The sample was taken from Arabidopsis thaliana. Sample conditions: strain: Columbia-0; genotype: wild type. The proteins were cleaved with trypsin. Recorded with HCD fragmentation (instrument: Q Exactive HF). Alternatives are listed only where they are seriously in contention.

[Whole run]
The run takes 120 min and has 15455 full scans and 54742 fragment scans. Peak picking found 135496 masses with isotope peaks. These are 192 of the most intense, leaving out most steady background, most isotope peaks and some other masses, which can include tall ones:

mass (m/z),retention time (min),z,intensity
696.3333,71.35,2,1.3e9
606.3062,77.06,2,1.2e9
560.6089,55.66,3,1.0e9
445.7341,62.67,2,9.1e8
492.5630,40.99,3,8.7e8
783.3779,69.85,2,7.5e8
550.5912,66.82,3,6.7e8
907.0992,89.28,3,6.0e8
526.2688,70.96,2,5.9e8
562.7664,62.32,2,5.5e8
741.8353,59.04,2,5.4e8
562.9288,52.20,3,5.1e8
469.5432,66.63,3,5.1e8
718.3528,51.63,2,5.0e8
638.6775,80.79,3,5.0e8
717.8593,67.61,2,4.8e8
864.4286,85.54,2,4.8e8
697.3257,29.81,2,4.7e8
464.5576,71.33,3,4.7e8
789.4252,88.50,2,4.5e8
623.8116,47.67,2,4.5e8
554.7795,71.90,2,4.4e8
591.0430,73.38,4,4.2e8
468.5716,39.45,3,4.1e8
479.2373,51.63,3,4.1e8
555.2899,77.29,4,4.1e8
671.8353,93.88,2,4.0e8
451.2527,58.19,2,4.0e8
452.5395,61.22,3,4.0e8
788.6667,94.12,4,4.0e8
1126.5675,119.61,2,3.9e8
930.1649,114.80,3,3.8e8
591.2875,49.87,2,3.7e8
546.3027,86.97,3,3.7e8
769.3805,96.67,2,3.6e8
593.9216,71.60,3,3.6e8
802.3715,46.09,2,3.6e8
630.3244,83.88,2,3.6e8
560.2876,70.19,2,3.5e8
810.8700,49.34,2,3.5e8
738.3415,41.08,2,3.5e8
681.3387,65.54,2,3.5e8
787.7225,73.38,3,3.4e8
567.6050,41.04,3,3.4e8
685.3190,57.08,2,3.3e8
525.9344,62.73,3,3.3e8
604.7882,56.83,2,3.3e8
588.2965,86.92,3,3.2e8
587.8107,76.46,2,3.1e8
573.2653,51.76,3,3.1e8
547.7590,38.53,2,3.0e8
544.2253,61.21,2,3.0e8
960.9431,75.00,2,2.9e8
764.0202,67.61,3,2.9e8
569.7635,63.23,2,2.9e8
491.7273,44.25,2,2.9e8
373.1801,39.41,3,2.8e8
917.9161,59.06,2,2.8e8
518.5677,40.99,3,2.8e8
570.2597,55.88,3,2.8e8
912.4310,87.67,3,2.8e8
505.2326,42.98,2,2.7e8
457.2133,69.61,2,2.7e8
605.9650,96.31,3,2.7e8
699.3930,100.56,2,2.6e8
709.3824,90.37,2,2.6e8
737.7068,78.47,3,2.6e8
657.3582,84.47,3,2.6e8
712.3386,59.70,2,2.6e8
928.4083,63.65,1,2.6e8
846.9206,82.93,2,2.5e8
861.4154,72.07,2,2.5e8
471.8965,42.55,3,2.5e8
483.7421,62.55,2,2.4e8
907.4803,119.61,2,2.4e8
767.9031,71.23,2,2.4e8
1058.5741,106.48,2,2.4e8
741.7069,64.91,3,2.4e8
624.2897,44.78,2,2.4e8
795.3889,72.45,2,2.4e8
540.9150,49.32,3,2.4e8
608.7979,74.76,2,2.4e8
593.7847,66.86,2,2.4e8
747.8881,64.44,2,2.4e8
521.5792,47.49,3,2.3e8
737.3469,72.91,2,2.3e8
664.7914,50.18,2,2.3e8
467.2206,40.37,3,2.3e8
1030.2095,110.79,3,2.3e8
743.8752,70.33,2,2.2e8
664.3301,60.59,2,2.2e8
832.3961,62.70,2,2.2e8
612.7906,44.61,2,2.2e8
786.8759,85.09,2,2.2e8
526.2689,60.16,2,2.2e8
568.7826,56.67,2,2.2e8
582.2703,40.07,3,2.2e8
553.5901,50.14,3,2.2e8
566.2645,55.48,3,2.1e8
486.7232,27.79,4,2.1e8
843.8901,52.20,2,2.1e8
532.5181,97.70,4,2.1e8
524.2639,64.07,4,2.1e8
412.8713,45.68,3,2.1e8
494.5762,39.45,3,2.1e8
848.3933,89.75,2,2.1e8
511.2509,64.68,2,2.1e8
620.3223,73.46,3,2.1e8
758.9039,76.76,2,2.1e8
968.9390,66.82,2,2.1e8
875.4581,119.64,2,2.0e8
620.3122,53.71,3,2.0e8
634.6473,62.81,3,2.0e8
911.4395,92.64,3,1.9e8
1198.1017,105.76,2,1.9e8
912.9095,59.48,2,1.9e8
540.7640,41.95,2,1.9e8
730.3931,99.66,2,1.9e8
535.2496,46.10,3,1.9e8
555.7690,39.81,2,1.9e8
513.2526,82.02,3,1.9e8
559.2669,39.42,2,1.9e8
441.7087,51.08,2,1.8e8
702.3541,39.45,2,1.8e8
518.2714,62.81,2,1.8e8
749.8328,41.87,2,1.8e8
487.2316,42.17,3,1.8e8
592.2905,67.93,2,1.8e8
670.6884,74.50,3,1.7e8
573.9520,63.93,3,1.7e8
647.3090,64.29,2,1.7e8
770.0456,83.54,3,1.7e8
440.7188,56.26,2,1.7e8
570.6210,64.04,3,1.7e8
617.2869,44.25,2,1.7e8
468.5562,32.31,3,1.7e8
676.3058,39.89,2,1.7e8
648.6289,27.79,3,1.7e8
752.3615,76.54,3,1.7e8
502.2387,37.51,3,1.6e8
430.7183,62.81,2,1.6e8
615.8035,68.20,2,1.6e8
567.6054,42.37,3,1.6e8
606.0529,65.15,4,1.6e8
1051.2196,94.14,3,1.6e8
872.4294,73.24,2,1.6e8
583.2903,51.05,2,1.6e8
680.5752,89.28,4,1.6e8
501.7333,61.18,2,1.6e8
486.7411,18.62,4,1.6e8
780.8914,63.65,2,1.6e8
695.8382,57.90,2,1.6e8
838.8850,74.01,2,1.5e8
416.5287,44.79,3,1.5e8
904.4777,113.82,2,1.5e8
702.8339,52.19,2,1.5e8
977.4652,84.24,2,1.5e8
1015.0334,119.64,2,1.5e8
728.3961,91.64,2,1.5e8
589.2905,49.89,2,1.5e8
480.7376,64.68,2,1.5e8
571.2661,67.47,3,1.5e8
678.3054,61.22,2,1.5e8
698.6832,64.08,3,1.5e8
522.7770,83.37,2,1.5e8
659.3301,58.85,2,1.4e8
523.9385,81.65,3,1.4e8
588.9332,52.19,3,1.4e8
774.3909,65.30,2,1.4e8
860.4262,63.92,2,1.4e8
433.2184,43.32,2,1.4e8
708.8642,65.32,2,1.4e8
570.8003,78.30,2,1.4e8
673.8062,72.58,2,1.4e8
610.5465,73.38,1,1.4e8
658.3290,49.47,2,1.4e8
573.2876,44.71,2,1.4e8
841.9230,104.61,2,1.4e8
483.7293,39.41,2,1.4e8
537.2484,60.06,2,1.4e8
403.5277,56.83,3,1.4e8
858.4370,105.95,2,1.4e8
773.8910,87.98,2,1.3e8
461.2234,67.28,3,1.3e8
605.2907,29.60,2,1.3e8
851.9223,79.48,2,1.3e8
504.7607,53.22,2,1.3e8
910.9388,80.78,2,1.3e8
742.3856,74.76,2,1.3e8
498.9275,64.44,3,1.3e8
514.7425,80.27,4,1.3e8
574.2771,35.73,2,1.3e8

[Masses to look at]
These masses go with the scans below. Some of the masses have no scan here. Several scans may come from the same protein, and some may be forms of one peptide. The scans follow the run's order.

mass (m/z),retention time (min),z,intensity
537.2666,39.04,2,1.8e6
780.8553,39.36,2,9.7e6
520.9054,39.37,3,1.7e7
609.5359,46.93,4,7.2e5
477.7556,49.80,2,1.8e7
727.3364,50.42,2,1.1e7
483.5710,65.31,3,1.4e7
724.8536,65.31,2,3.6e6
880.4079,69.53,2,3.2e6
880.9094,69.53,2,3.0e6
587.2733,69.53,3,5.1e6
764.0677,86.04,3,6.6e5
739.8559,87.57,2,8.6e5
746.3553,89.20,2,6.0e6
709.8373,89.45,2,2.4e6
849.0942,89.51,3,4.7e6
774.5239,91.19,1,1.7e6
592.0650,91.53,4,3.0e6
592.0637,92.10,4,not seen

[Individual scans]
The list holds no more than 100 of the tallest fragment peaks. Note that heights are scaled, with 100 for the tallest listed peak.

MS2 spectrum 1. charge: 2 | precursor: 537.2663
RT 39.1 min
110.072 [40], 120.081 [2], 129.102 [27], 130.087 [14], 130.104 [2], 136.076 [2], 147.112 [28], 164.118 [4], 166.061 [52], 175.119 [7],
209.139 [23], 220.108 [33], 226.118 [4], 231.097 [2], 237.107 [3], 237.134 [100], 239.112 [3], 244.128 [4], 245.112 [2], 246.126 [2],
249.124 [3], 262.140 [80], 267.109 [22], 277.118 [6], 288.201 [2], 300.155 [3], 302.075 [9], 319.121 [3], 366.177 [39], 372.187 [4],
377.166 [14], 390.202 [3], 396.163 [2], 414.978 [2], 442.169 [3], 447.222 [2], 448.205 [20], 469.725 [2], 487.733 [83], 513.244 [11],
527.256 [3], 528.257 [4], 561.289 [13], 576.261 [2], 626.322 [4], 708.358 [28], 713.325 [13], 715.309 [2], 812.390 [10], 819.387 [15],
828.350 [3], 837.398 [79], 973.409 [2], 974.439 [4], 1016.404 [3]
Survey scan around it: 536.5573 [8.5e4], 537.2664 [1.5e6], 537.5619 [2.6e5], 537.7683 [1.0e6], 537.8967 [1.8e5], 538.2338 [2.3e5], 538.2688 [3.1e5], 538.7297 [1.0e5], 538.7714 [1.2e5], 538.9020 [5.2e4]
Assignment: VHEFLADDK
Confidence in the match: near certain
From: Putative pentatricopeptide repeat-containing protein At3g08820 (PCMP-H84, Q9SR82)
Peak annotations:
b2 237.134
y8^2+ 487.733
y2 262.140
y7 837.398
imm H 110.072
b3 366.177
y6 708.358
y1 147.112
y1-H2O 129.102
a2 209.139
int(HE) 267.109
y4 448.205
y7-H2O 819.387
y3 377.166
y1-NH3 130.087
y5 561.289
b4 513.244
b7 812.390
int(EF) 277.118
y2-H2O 244.128
prec-H2O^2+ 528.257
b5 626.322
int(HE-CO) 239.112
int(EFL) 390.202
int(EF-CO) 249.124
int(LAD) 300.155
imm F 120.081
y2-NH3 245.112
int(FLAD) 447.222
y1-H2O iso1 130.104

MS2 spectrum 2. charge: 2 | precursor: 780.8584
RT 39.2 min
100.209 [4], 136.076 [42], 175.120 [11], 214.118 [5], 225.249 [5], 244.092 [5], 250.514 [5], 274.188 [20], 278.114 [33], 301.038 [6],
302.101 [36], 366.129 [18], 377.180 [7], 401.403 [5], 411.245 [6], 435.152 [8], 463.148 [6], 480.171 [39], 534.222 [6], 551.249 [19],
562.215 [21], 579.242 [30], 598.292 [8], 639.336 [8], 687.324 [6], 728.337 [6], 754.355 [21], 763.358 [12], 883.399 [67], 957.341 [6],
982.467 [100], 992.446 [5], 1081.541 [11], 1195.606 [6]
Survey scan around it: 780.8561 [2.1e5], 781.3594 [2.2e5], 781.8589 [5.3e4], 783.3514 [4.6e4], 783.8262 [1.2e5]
Assignment: SDYNVVEDNNHVR
Confidence in the match: near certain
From: Plant UBX domain-containing protein 9 (PUX9, Q4V3D3)
Peak annotations:
y8 982.467
y7 883.399
imm Y 136.076
b4 480.171
int(YN) 278.114
b5 579.242
b5-NH3 562.215
y6 754.355
y2 274.188
a5 551.249
b3 366.129
y1 175.120
y9 1081.541
y5 639.336
y10^2+ 598.292
int(YNV) 377.180
b4-NH3 463.148
y3 411.245
y12-H2O^2+ 728.337
int(NV) 214.118

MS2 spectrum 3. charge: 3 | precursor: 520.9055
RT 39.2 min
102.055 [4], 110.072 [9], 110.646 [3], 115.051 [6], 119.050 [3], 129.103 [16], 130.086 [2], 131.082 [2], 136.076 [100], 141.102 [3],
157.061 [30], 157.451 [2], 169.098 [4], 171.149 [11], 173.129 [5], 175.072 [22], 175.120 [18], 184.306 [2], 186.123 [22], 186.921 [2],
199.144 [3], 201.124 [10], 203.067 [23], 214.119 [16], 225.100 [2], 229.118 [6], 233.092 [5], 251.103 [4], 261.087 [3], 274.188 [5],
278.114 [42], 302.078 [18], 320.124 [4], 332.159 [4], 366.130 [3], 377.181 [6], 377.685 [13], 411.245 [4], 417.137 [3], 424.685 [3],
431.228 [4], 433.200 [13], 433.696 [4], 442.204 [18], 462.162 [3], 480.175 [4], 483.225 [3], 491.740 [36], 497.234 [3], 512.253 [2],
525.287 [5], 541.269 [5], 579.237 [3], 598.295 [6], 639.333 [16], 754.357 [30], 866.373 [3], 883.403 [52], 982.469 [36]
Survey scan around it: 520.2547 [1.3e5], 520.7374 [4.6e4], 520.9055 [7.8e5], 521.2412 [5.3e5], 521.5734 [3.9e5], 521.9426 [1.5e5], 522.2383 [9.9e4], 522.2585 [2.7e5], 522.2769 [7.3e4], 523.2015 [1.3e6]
The same neutral mass as scan 2, at another charge and at about the same time. Recurring here: scan 2's y1, y2, y3, y5, y6, y7, y8 and y10^2+.
Assignment: SDYNVVEDNNHVR
Confidence in the match: near certain
From: Plant UBX domain-containing protein 9 (PUX9, Q4V3D3)
Peak annotations:
imm Y 136.076
y7 883.403
int(YN) 278.114
y8 982.469
y8^2+ 491.740
y6 754.357
b2 203.067
a2 175.072
int(NV-CO) 186.123
y1 175.120
y7^2+ 442.204
y5 639.333
int(NV) 214.119
y7-H2O^2+ 433.200
y6^2+ 377.685
int(VV-CO) 171.149
int(VE-CO) 201.124
imm H 110.072
int(YNV) 377.181
y10^2+ 598.295
int(VE) 229.118
y4 525.287
y9^2+ 541.269
y2 274.188
y3 411.245
b4 480.175
imm E 102.055
y7-NH3^2+ 433.696
b5 579.237
y7-NH3 866.373
b3 366.130
int(VV) 199.144
y8-NH3^2+ 483.225
b4-H2O 462.162

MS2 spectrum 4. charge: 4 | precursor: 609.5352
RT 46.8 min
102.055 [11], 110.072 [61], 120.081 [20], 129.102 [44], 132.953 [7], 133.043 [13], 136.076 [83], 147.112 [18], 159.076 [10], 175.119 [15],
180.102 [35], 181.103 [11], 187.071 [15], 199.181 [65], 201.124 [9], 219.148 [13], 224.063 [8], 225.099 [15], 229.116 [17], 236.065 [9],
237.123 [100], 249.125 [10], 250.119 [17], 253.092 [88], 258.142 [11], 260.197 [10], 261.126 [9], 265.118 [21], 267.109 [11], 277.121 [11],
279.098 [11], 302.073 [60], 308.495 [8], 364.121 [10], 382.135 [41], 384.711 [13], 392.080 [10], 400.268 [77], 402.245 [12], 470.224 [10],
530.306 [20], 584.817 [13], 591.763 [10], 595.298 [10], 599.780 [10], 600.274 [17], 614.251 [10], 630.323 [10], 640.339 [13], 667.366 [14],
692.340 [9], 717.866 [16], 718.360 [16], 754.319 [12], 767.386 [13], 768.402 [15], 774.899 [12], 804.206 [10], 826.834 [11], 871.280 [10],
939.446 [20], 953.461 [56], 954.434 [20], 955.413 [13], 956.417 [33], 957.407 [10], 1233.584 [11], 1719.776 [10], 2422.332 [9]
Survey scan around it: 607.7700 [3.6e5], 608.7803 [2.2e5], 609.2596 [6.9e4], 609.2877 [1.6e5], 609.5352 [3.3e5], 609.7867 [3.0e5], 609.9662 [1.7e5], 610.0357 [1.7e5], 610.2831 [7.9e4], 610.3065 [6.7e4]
Assignment: DHEFVNC(cam)VHEGTIETHQQVR
Confidence in the match: near certain
From: DEAD-box ATP-dependent RNA helicase 31 (RH31, Q9FFQ1)
Peak annotations:
b2 253.092
imm H 110.072
b3 382.135
y4 530.306
imm F 120.081
y12^2+ 717.866
y6 768.402
y1 175.119
a2 225.099
y5 667.366
y6^2+ 384.711
imm C(cam) 133.043
y10^2+ 584.817
y13^2+ 767.386
y3 402.245
imm E 102.055
b3-H2O 364.121

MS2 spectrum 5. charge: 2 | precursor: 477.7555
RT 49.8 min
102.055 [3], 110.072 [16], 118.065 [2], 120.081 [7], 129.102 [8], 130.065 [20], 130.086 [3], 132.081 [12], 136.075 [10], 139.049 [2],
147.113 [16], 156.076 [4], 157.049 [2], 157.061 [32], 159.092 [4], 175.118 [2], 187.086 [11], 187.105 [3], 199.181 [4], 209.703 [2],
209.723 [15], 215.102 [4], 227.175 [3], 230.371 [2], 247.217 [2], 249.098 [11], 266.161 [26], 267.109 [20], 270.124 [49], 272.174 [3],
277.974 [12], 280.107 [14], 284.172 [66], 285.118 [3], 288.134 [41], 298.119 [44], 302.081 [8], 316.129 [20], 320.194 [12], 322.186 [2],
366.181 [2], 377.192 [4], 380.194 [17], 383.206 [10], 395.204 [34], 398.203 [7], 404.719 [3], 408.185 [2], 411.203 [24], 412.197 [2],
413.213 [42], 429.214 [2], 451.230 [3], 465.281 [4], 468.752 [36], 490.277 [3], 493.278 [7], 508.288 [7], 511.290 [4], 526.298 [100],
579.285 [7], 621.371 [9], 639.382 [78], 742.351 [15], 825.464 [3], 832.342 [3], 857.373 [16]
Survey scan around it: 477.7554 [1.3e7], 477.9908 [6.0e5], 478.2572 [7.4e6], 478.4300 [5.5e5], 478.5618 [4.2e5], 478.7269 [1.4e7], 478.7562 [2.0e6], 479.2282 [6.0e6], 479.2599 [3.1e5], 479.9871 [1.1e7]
Assignment: EWIIEHK
Confidence in the match: near certain
From: hypothetical protein (At5g27760, A0A178UJ07)
Peak annotations:
y4 526.298
y5 639.382
y2 284.172
b2-H2O 298.119
y3 413.213
a2 288.134
prec-H2O^2+ 468.752
y3-H2O 395.204
y2-H2O 266.161
b3-H2O 411.203
b2 316.129
int(EH) 267.109
int(IEH) 380.194
imm H 110.072
y1 147.113
y5^2+ 320.194
int(EH-H2O) 249.098
y5-H2O 621.371
y1-H2O 129.102
int(IIEH) 493.278
y4-H2O 508.288
int(II-CO) 199.181
imm W 159.092
y1-NH3 130.086
int(II) 227.175
a1 102.055
y6-NH3^2+ 404.719
y6 825.464
b3 429.214
Another precursor seems to contribute: VDYQEFR (2+), giving y1 175.118, b2 215.102, y2 322.186, y3 451.230, y4 579.285, y5 742.351, y6 857.373

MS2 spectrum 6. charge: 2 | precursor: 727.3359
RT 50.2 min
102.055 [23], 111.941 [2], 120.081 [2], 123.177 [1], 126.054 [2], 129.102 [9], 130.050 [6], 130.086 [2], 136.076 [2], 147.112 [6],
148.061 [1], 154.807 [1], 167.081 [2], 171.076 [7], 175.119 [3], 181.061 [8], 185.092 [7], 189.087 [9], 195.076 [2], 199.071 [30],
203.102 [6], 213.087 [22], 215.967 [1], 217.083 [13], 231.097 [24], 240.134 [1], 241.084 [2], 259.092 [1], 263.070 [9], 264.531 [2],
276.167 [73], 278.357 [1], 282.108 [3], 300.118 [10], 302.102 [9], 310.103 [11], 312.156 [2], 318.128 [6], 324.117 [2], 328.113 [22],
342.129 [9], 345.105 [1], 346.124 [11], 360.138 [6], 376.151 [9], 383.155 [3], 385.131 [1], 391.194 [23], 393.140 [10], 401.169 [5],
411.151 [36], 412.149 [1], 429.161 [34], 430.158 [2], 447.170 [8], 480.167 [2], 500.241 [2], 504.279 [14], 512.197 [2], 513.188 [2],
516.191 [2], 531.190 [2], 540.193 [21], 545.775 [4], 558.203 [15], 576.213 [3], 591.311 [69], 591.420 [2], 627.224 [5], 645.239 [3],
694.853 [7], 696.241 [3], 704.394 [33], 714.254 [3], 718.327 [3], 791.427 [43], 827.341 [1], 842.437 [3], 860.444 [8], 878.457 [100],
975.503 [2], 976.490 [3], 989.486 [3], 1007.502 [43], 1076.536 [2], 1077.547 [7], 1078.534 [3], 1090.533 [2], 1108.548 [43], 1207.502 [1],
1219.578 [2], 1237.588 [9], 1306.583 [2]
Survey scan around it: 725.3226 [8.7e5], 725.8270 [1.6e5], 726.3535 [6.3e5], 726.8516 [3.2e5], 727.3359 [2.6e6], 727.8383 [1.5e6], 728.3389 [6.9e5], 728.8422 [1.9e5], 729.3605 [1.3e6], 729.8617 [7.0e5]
Assignment: ESETESSLSLDTR
Confidence in the match: near certain
From: Protein TONNEAU 1b (TON1B, Q9FQ24)
Peak annotations:
y8 878.457
y2 276.167
y5 591.311
y9 1007.502
y7 791.427
y10 1108.548
b4-H2O 429.161
y6 704.394
b2-H2O 199.071
int(ET) 231.097
a1 102.055
y3 391.194
int(ET-H2O) 213.087
b3-H2O 328.113
b5-H2O 558.203
y4 504.279
b2 217.083
b3 346.124
a2 189.087
int(ETE-H2O) 342.129
y11 1237.588
b4 447.170
y8-H2O 860.444
a3 318.128
int(ET-CO) 203.102
int(ETE) 360.138
y10-H2O^2+ 545.775
y1 175.119
y9-H2O 989.486
prec-H2O^2+ 718.327
b6-H2O 645.239
b5 576.213
y10-H2O 1090.533
y11-H2O 1219.578

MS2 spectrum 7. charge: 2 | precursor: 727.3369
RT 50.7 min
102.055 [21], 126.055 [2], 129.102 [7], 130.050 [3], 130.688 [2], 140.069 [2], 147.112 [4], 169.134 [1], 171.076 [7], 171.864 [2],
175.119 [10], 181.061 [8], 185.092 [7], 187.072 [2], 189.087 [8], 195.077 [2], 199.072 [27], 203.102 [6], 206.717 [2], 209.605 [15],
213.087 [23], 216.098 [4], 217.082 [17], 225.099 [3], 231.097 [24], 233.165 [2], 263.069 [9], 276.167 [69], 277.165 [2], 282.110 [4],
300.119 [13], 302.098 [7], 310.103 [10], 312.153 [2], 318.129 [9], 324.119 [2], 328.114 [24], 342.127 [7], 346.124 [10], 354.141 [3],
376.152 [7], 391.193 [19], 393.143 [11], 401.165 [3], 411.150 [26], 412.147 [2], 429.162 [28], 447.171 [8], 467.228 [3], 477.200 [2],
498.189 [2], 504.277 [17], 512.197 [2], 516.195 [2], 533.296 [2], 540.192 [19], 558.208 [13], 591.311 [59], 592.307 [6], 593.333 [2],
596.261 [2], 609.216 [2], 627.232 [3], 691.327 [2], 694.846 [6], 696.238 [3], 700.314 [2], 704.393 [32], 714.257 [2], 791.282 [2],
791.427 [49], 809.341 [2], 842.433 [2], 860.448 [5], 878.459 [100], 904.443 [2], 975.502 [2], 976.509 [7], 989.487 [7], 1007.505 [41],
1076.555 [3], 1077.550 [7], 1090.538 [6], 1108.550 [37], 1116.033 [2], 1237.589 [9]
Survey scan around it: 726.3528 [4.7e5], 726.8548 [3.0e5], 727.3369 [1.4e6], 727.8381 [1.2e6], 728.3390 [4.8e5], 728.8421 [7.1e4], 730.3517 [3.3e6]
The same precursor as scan 6. Shared peaks include scan 6's y4, y5, y6, y7, y8, y9, y10 and y11.
Assignment: ESETESSLSLDTR
Confidence in the match: near certain
From: Protein TONNEAU 1b (TON1B, Q9FQ24)
Peak annotations:
y8 878.459
y2 276.167
y5 591.311
y7 791.427
y9 1007.505
y10 1108.550
y6 704.393
b4-H2O 429.162
b2-H2O 199.072
b3-H2O 328.114
int(ET) 231.097
int(ET-H2O) 213.087
a1 102.055
y3 391.193
y4 504.277
b2 217.082
b5-H2O 558.208
b3 346.124
y1 175.119
a3 318.129
y11 1237.589
a2 189.087
b4 447.171
y9-H2O 989.487
y10-H2O 1090.538
int(ET-CO) 203.102
y8-H2O 860.448

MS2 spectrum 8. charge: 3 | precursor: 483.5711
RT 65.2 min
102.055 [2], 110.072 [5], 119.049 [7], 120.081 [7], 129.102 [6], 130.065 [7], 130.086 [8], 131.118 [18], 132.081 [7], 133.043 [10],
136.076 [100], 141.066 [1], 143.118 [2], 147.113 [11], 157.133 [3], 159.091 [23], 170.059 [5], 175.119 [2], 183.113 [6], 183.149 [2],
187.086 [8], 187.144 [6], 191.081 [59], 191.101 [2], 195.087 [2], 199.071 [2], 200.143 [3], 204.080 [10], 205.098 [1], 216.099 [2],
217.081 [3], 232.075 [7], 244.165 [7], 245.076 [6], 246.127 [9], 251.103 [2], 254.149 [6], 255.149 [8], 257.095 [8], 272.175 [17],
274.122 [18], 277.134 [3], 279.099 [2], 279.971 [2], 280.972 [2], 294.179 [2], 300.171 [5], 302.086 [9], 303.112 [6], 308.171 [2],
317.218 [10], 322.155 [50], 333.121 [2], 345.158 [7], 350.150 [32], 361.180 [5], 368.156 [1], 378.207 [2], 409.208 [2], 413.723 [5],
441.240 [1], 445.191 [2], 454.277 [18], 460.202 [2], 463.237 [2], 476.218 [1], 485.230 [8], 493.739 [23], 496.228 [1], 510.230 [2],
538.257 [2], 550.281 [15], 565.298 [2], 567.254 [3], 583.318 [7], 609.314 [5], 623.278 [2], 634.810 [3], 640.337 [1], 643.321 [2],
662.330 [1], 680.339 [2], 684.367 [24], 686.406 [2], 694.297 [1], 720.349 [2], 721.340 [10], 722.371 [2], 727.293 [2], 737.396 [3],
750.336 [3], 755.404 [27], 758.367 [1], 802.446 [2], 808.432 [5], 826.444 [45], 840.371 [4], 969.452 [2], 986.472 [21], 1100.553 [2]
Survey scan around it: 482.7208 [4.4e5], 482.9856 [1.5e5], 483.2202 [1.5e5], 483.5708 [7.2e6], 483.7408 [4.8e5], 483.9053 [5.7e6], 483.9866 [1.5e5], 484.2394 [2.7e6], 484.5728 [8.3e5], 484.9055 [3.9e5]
Assignment: YWLC(cam)AATEHGIK
Confidence in the match: near certain
From: Small ribosomal subunit protein RACK1z (RACK1A, O24456)
Peak annotations:
imm Y 136.076
a2 322.155
y8 826.444
b2 350.150
y7 755.404
y6 684.367
imm W 159.091
y9^2+ 493.739
y9 986.472
y4 454.277
int(LC(cam)) 274.122
int(WL-CO) 272.175
y10^2+ 550.281
y1 147.113
int(C(cam)A-CO) 204.080
y3 317.218
imm C(cam) 133.043
int(LC(cam)-CO) 246.127
y1-NH3 130.086
y9-NH3^2+ 485.230
int(C(cam)A) 232.075
int(LC(cam)A) 345.158
y5 583.318
y1-H2O 129.102
int(C(cam)AA) 303.112
y8^2+ 413.723
int(WL) 300.171
imm H 110.072
y8-H2O 808.432
y7-H2O 737.396
y11-NH3^2+ 634.810
int(WLC(cam)) 460.202
imm E 102.055
y11^2+ 643.321
int(HG) 195.087
y9-NH3 969.452
b3 463.237
y7^2+ 378.207
int(HGI) 308.171
int(TEH) 368.156
b5 694.297

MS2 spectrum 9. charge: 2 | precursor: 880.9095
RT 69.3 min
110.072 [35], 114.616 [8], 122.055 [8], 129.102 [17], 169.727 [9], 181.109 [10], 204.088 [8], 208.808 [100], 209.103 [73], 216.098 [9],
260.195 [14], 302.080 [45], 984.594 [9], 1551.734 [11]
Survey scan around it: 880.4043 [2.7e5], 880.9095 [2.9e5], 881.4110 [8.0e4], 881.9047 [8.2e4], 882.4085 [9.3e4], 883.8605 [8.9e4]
Assignment: HAFDNLC(cam)NADLNDLK isolated at M+1
Confidence in the match: toss-up
From: Multiple inositol polyphosphate phosphatase 1 (AT9943_LOCUS815, A0A7G2DS08), if the peptide is right
Peak annotations:
b2 209.103
imm H 110.072
y1-H2O 129.102
y2 260.195
y13 1551.734
a2 181.109

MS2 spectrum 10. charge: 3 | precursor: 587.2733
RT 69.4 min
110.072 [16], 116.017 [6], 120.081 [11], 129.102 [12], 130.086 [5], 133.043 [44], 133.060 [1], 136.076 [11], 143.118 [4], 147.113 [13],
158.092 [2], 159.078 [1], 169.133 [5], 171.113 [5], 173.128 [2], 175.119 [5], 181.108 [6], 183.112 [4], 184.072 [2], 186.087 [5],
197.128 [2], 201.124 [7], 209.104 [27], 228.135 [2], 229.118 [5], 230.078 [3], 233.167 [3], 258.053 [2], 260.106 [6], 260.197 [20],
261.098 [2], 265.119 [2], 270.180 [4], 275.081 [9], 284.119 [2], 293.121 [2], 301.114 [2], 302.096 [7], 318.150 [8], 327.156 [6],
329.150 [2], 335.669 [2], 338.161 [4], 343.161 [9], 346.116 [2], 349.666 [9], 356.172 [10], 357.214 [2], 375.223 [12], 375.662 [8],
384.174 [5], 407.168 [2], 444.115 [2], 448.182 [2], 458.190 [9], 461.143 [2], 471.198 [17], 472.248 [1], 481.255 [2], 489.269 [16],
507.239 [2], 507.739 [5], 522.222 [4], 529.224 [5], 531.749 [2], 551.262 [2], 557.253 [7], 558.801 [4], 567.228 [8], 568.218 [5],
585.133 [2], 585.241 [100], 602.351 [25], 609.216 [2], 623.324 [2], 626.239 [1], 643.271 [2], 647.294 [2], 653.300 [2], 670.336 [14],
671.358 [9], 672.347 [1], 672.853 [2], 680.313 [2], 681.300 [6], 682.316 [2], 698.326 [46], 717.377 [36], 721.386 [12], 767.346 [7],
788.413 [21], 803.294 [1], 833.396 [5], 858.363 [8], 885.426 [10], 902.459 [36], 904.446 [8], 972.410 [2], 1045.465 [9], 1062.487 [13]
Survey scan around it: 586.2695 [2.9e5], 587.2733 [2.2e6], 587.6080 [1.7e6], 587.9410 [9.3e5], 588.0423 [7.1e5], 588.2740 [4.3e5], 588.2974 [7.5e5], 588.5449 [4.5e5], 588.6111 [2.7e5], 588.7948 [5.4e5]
Assignment: HAFDNLC(cam)NADLNDLK
Confidence in the match: near certain
From: Multiple inositol polyphosphate phosphatase 1 (AT9943_LOCUS815, A0A7G2DS08)
Peak annotations:
b5 585.241
b6 698.326
imm C(cam) 133.043
y8 902.459
y6 717.377
b2 209.104
y5 602.351
y7 788.413
y2 260.197
b4 471.198
imm H 110.072
y4 489.269
a6 670.336
y9 1062.487
y1 147.113
y1-H2O 129.102
y3 375.223
imm F 120.081
y8-NH3 885.426
b3 356.172
int(DNL) 343.161
int(C(cam)N) 275.081
b6^2+ 349.666
y9-NH3 1045.465
int(DLND) 458.190
b7 858.363
b5-H2O 567.228
y13-H2O^2+ 767.346
int(DL-CO) 201.124
b6-NH3 681.300
a2 181.108
int(DL) 229.118
int(NA) 186.087
b5-NH3 568.218
y1-NH3 130.086
b3-H2O 338.161
b9^2+ 522.222
int(DN) 230.078
int(NAD) 301.114
int(NA-CO) 158.092
int(C(cam)NA) 346.116
b6-H2O 680.313
int(NL) 228.135
b5^2+ 293.121
y9^2+ 531.749
b5-H2O^2+ 284.119
int(C(cam)NAD) 461.143
y3-H2O 357.214
int(AFDN) 448.182

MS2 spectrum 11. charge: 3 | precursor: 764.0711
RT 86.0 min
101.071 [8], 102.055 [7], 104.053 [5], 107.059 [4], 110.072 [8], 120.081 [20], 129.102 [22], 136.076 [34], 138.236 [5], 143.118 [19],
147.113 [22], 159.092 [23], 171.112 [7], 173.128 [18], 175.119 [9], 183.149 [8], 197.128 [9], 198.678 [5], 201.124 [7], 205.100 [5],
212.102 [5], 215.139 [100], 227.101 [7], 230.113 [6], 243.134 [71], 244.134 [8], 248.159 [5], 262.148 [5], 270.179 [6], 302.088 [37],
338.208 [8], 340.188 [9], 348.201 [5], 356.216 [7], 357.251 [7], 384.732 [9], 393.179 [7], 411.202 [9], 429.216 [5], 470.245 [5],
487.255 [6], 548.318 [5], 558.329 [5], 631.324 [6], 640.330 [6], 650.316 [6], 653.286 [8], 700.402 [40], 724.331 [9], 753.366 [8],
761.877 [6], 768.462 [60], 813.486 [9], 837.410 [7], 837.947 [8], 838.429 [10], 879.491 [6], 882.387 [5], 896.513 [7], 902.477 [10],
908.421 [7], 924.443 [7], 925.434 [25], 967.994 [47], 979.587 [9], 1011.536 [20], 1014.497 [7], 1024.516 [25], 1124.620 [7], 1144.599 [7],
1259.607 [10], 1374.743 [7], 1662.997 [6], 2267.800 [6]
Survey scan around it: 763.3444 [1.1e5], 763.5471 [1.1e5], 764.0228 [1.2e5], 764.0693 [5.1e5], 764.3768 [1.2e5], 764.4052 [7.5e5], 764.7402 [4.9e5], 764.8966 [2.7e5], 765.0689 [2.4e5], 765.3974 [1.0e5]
Assignment: ELIMEYHHLLDQPINSPLK
Confidence in the match: near certain
From: hypothetical protein (At5g09630, A0A178U7Q2)
Peak annotations:
a2 215.139
b2 243.134
y7 768.462
y16^2+ 967.994
imm Y 136.076
y17^2+ 1024.516
y1 147.113
y1-H2O 129.102
y9 1011.536
y15^2+ 902.477
y7^2+ 384.732
b3-H2O 338.208
imm H 110.072
y14^2+ 837.947
b12-NH3^2+ 753.366
imm Q 101.071
a1 102.055
y10 1124.620
y8 896.513
y3 357.251
b3 356.216
b4 487.255
b10-H2O^2+ 631.324
y8-NH3 879.491
b10^2+ 640.330
b12^2+ 761.877
imm M 104.053
y5 558.329

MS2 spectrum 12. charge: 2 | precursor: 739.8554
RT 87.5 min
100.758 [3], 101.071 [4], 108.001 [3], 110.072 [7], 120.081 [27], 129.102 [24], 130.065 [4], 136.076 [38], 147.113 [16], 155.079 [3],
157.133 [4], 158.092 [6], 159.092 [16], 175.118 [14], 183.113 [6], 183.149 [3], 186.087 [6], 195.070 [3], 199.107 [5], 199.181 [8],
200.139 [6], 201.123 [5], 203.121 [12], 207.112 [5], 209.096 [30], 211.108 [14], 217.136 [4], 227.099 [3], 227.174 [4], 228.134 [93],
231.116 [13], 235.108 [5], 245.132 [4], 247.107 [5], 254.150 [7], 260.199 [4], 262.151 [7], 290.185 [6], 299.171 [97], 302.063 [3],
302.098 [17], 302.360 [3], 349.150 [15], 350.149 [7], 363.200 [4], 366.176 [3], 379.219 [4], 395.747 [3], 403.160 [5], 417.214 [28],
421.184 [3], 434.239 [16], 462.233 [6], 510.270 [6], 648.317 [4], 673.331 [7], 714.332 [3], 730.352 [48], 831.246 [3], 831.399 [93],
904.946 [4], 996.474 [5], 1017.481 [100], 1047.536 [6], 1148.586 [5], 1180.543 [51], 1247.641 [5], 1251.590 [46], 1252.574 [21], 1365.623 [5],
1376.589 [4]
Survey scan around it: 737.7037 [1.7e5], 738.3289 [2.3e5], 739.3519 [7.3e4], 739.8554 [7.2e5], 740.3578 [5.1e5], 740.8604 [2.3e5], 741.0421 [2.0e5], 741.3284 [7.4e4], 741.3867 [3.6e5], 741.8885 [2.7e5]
Assignment: INAYWTGYFTSR
Confidence in the match: near certain
From: Probable alpha-mannosidase At5g13980 (At5g13980, Q8LPJ3)
Peak annotations:
y8 1017.481
b3 299.171
y7 831.399
b2 228.134
y9 1180.543
y6 730.352
y10 1251.590
imm Y 136.076
imm F 120.081
a4 434.239
imm W 159.092
int(NAY) 349.150
b2-NH3 211.108
y1 175.118
y2 262.151
y5 673.331
int(YW) 350.149
y1-NH3 158.092
int(NA) 186.087
y4 510.270
b4 462.233
a2 200.139
int(AY) 235.108
y11 1365.623
int(AY-CO) 207.112
b5 648.317
y3 363.200
int(AYW) 421.184

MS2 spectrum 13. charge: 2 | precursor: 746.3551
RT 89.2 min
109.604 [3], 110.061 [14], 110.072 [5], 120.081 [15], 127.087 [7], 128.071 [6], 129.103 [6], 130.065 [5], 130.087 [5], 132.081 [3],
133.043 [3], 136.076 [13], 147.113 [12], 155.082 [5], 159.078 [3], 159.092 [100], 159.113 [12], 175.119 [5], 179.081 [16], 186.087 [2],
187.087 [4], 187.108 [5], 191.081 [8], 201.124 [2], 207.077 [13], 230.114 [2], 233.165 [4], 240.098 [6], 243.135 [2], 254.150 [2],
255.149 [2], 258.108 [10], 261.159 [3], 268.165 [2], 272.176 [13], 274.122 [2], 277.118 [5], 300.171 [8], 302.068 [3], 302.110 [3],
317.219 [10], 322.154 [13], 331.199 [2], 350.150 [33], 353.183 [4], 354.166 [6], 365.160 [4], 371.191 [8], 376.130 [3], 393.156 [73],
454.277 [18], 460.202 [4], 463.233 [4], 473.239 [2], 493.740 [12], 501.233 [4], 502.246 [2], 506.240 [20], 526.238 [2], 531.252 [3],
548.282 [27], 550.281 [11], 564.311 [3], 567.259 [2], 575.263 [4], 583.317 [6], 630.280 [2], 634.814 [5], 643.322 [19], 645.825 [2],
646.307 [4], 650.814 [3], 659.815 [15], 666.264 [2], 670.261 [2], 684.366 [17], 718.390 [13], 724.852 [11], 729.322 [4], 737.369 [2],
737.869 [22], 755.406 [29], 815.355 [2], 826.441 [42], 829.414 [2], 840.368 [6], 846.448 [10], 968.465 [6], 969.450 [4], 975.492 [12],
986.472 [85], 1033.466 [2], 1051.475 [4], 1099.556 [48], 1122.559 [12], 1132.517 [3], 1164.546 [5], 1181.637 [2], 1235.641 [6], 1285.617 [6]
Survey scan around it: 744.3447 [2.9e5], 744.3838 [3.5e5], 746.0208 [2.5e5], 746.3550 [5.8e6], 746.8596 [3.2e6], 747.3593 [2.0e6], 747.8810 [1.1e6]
Compared with scan 8, this peptide measures about 43.00 Da heavier. Shared peaks include scan 8's y5, y6, y7, y8, y9, y9^2+, y10^2+ and y11^2+. Shifted by that mass: scan 8's b2 to 393.156, b3 to 506.240.
Assignment: (carb)-YWLC(cam)AATEHGIK
Confidence in the match: very likely
From: Small ribosomal subunit protein RACK1z (RACK1A, O24456)
Peak annotations:
imm W 159.092
y9 986.472
b2 393.156
y10 1099.556
y8 826.441
y7 755.406
b3 506.240
y11^2+ 643.322
y4 454.277
y6 684.366
a1 179.081
int(WL-CO) 272.176
imm Y 136.076
b1 207.077
y1 147.113
y9^2+ 493.740
y10^2+ 550.281
y3 317.219
int(WL) 300.171
y9-H2O 968.465
y5 583.317
y1-H2O 129.103
y11-NH3^2+ 634.814
y1-NH3 130.087
imm H 110.072
int(WLC(cam)) 460.202
a2 365.160
y9-NH3 969.450
imm C(cam) 133.043
int(LC(cam)) 274.122
b4 666.264

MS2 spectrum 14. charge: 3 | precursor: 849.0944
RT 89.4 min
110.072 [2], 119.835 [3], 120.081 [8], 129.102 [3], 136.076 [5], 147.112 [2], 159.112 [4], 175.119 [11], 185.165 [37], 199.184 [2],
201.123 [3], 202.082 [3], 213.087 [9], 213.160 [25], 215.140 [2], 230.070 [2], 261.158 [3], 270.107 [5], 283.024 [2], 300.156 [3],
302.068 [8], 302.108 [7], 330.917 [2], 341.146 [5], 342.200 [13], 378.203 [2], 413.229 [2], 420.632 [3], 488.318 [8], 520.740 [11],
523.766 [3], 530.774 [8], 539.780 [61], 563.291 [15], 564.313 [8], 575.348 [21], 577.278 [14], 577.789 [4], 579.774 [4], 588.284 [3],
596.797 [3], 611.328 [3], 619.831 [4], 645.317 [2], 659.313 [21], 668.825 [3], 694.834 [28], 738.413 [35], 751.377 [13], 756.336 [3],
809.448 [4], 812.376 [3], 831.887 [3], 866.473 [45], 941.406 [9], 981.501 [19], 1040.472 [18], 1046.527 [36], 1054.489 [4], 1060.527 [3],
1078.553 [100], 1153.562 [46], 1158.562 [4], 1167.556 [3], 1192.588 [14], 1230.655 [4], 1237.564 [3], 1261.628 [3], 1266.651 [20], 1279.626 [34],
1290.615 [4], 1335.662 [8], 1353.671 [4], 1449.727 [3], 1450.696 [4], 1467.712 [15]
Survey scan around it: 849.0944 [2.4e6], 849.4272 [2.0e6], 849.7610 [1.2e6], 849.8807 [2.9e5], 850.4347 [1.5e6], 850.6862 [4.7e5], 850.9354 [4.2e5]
Assignment: IVEFGNHENLISNPDGAYSSLLR
Confidence in the match: near certain
From: ABC transporter B family member 2 (ABCB2, Q8LPK2)
Peak annotations:
y10 1078.553
y10^2+ 539.780
b10 1153.562
y8 866.473
a2 185.165
y6 738.413
y12 1279.626
b2 213.160
y5 575.348
b11 1266.651
y9 981.501
b9 1040.472
b13 1467.712
b10^2+ 577.278
y11 1192.588
b3 342.200
b9^2+ 520.740
y1 175.119
int(PD) 213.087
y4 488.318
b12-H2O 1335.662
imm F 120.081
y10-H2O^2+ 530.774
imm Y 136.076
int(PDG) 270.107
int(PDGA) 341.146
y21-NH3^2+ 1158.562
b13-NH3 1450.696
b12 1353.671
y7 809.448
b15-NH3^2+ 831.887
int(SN) 202.082
int(IS) 201.123
y10-H2O 1060.527
y12-H2O 1261.628
y11-NH3^2+ 588.284
b12-NH3^2+ 668.825
b13-H2O 1449.727
y11^2+ 596.797
imm H 110.072

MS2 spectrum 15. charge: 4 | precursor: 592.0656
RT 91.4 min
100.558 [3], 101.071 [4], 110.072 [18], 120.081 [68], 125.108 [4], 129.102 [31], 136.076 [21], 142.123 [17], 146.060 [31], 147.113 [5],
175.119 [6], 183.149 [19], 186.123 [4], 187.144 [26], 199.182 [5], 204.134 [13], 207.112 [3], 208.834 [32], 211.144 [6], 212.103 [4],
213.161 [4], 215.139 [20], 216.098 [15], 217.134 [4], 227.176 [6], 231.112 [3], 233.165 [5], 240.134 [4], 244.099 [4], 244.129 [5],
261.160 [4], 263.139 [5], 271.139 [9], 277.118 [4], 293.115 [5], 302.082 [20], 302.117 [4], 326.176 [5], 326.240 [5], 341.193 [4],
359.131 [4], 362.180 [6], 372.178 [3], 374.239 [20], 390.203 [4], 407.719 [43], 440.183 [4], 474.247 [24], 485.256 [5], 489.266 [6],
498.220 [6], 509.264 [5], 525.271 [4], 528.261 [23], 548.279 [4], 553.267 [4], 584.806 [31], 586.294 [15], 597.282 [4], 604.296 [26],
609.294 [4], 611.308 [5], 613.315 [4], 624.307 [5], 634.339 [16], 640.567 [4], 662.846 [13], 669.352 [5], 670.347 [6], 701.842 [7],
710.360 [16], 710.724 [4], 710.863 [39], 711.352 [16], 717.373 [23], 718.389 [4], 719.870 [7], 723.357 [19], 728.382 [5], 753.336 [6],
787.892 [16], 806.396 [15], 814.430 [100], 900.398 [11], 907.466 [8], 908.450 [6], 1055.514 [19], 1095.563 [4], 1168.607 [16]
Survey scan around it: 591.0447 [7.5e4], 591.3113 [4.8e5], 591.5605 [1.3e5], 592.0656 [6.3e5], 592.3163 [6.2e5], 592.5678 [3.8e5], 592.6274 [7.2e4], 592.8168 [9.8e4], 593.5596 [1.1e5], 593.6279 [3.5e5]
Assignment: GKEHVEVEFIVGNIPIDDGIGK
Confidence in the match: near certain
From: Probable alpha-mannosidase At5g13980 (At5g13980, Q8LPJ3)
Peak annotations:
y8 814.430
imm F 120.081
y8^2+ 407.719
b13-H2O^2+ 710.863
b10^2+ 584.806
y1-H2O 129.102
y6 604.296
y7 717.373
b9^2+ 528.261
y4 374.239
b9 1055.514
int(IP-CO) 183.149
imm H 110.072
b11^2+ 634.339
b10 1168.607
b13-NH3^2+ 711.352
b12^2+ 662.846
y2 204.134
int(VGN) 271.139
b13^2+ 719.870
b8 908.450
y5 489.266
int(IP) 211.144
int(PIDDG) 498.220
y1 147.113
int(FI-CO) 233.165
b2 186.123
int(EF) 277.118
b7^2+ 390.203
int(FI) 261.160
int(IV) 213.161

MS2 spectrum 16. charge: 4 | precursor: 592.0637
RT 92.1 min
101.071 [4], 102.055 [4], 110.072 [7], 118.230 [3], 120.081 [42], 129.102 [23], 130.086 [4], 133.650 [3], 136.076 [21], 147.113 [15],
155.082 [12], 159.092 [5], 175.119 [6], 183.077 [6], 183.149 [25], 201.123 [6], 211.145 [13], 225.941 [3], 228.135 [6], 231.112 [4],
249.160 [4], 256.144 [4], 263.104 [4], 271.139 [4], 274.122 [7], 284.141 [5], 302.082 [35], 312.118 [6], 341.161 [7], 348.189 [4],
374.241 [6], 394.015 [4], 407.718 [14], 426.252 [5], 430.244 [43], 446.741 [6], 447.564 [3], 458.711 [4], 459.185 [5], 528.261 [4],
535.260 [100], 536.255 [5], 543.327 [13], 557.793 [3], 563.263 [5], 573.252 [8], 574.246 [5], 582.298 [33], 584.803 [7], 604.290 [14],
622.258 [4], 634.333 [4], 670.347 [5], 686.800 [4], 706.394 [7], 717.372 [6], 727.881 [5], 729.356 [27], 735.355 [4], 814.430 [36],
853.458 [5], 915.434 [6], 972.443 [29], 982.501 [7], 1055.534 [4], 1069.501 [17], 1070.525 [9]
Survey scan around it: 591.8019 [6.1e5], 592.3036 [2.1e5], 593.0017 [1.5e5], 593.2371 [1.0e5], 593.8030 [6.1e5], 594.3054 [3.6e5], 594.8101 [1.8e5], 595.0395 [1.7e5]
Same precursor as scan 15. The peaks in common include scan 15's b10^2+, b11^2+, y1, y4, y6, y7, y8 and y8^2+.
Assignment: GKEHVEVEFIVGNIPIDDGIGK
Confidence in the match: very likely
From: Probable alpha-mannosidase At5g13980 (At5g13980, Q8LPJ3)
Peak annotations:
imm F 120.081
y8 814.430
y1-H2O 129.102
y1 147.113
y6 604.290
y8^2+ 407.718
b10^2+ 584.803
imm H 110.072
y4 374.241
int(GIG) 228.135
y7 717.372
y1-NH3 130.086
int(VGN) 271.139
b11^2+ 634.333
imm E 102.055
b9 1055.534
b9^2+ 528.261
Another precursor seems to contribute: QAEFYLPWK (2+), giving y3 430.244, y4 543.327, y5 706.394, y6 853.458, y7 982.501

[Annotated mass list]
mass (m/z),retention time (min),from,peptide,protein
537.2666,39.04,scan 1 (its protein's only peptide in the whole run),VHEFLADDK,PCMP-H84 (rests on one peptide)
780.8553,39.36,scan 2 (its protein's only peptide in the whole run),SDYNVVEDNNHVR,PUX9 (rests on one peptide)
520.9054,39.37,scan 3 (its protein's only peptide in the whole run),SDYNVVEDNNHVR,PUX9 (rests on one peptide)
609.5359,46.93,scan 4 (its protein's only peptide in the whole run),DHEFVNC(cam)VHEGTIETHQQVR,RH31 (rests on one peptide)
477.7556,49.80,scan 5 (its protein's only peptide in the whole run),EWIIEHK,hypothetical protein (A0A178UJ07) (rests on one peptide)
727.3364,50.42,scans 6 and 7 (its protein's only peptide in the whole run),ESETESSLSLDTR,TON1B (rests on one peptide)
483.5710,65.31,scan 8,YWLC(cam)AATEHGIK,RACK1A
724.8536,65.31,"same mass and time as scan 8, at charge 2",YWLC(cam)AATEHGIK,RACK1A
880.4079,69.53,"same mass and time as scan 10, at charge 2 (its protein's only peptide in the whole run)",HAFDNLC(cam)NADLNDLK,Multiple inositol polyphosphate phosphatase 1 (A0A7G2DS08) (rests on one peptide)
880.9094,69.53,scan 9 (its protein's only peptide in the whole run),HAFDNLC(cam)NADLNDLK isolated at M+1 (uncertain),"Multiple inositol polyphosphate phosphatase 1 (A0A7G2DS08), if the peptide is right (rests on one peptide)"
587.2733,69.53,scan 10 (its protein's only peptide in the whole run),HAFDNLC(cam)NADLNDLK,Multiple inositol polyphosphate phosphatase 1 (A0A7G2DS08) (rests on one peptide)
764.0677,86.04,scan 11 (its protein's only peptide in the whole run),ELIMEYHHLLDQPINSPLK,hypothetical protein (A0A178U7Q2) (rests on one peptide)
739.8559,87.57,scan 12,INAYWTGYFTSR,At5g13980
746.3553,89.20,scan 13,(carb)-YWLC(cam)AATEHGIK,RACK1A
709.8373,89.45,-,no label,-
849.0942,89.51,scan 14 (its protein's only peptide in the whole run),IVEFGNHENLISNPDGAYSSLLR,ABCB2 (rests on one peptide)
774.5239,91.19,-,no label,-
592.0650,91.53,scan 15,GKEHVEVEFIVGNIPIDDGIGK,At5g13980
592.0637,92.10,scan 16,GKEHVEVEFIVGNIPIDDGIGK,At5g13980

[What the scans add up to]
- Scans 12, 15 and 16: 2 peptides of Probable alpha-mannosidase At5g13980 (At5g13980, Q8LPJ3). These scans cover residues 353-364 and 699-720 of its 1024 residues.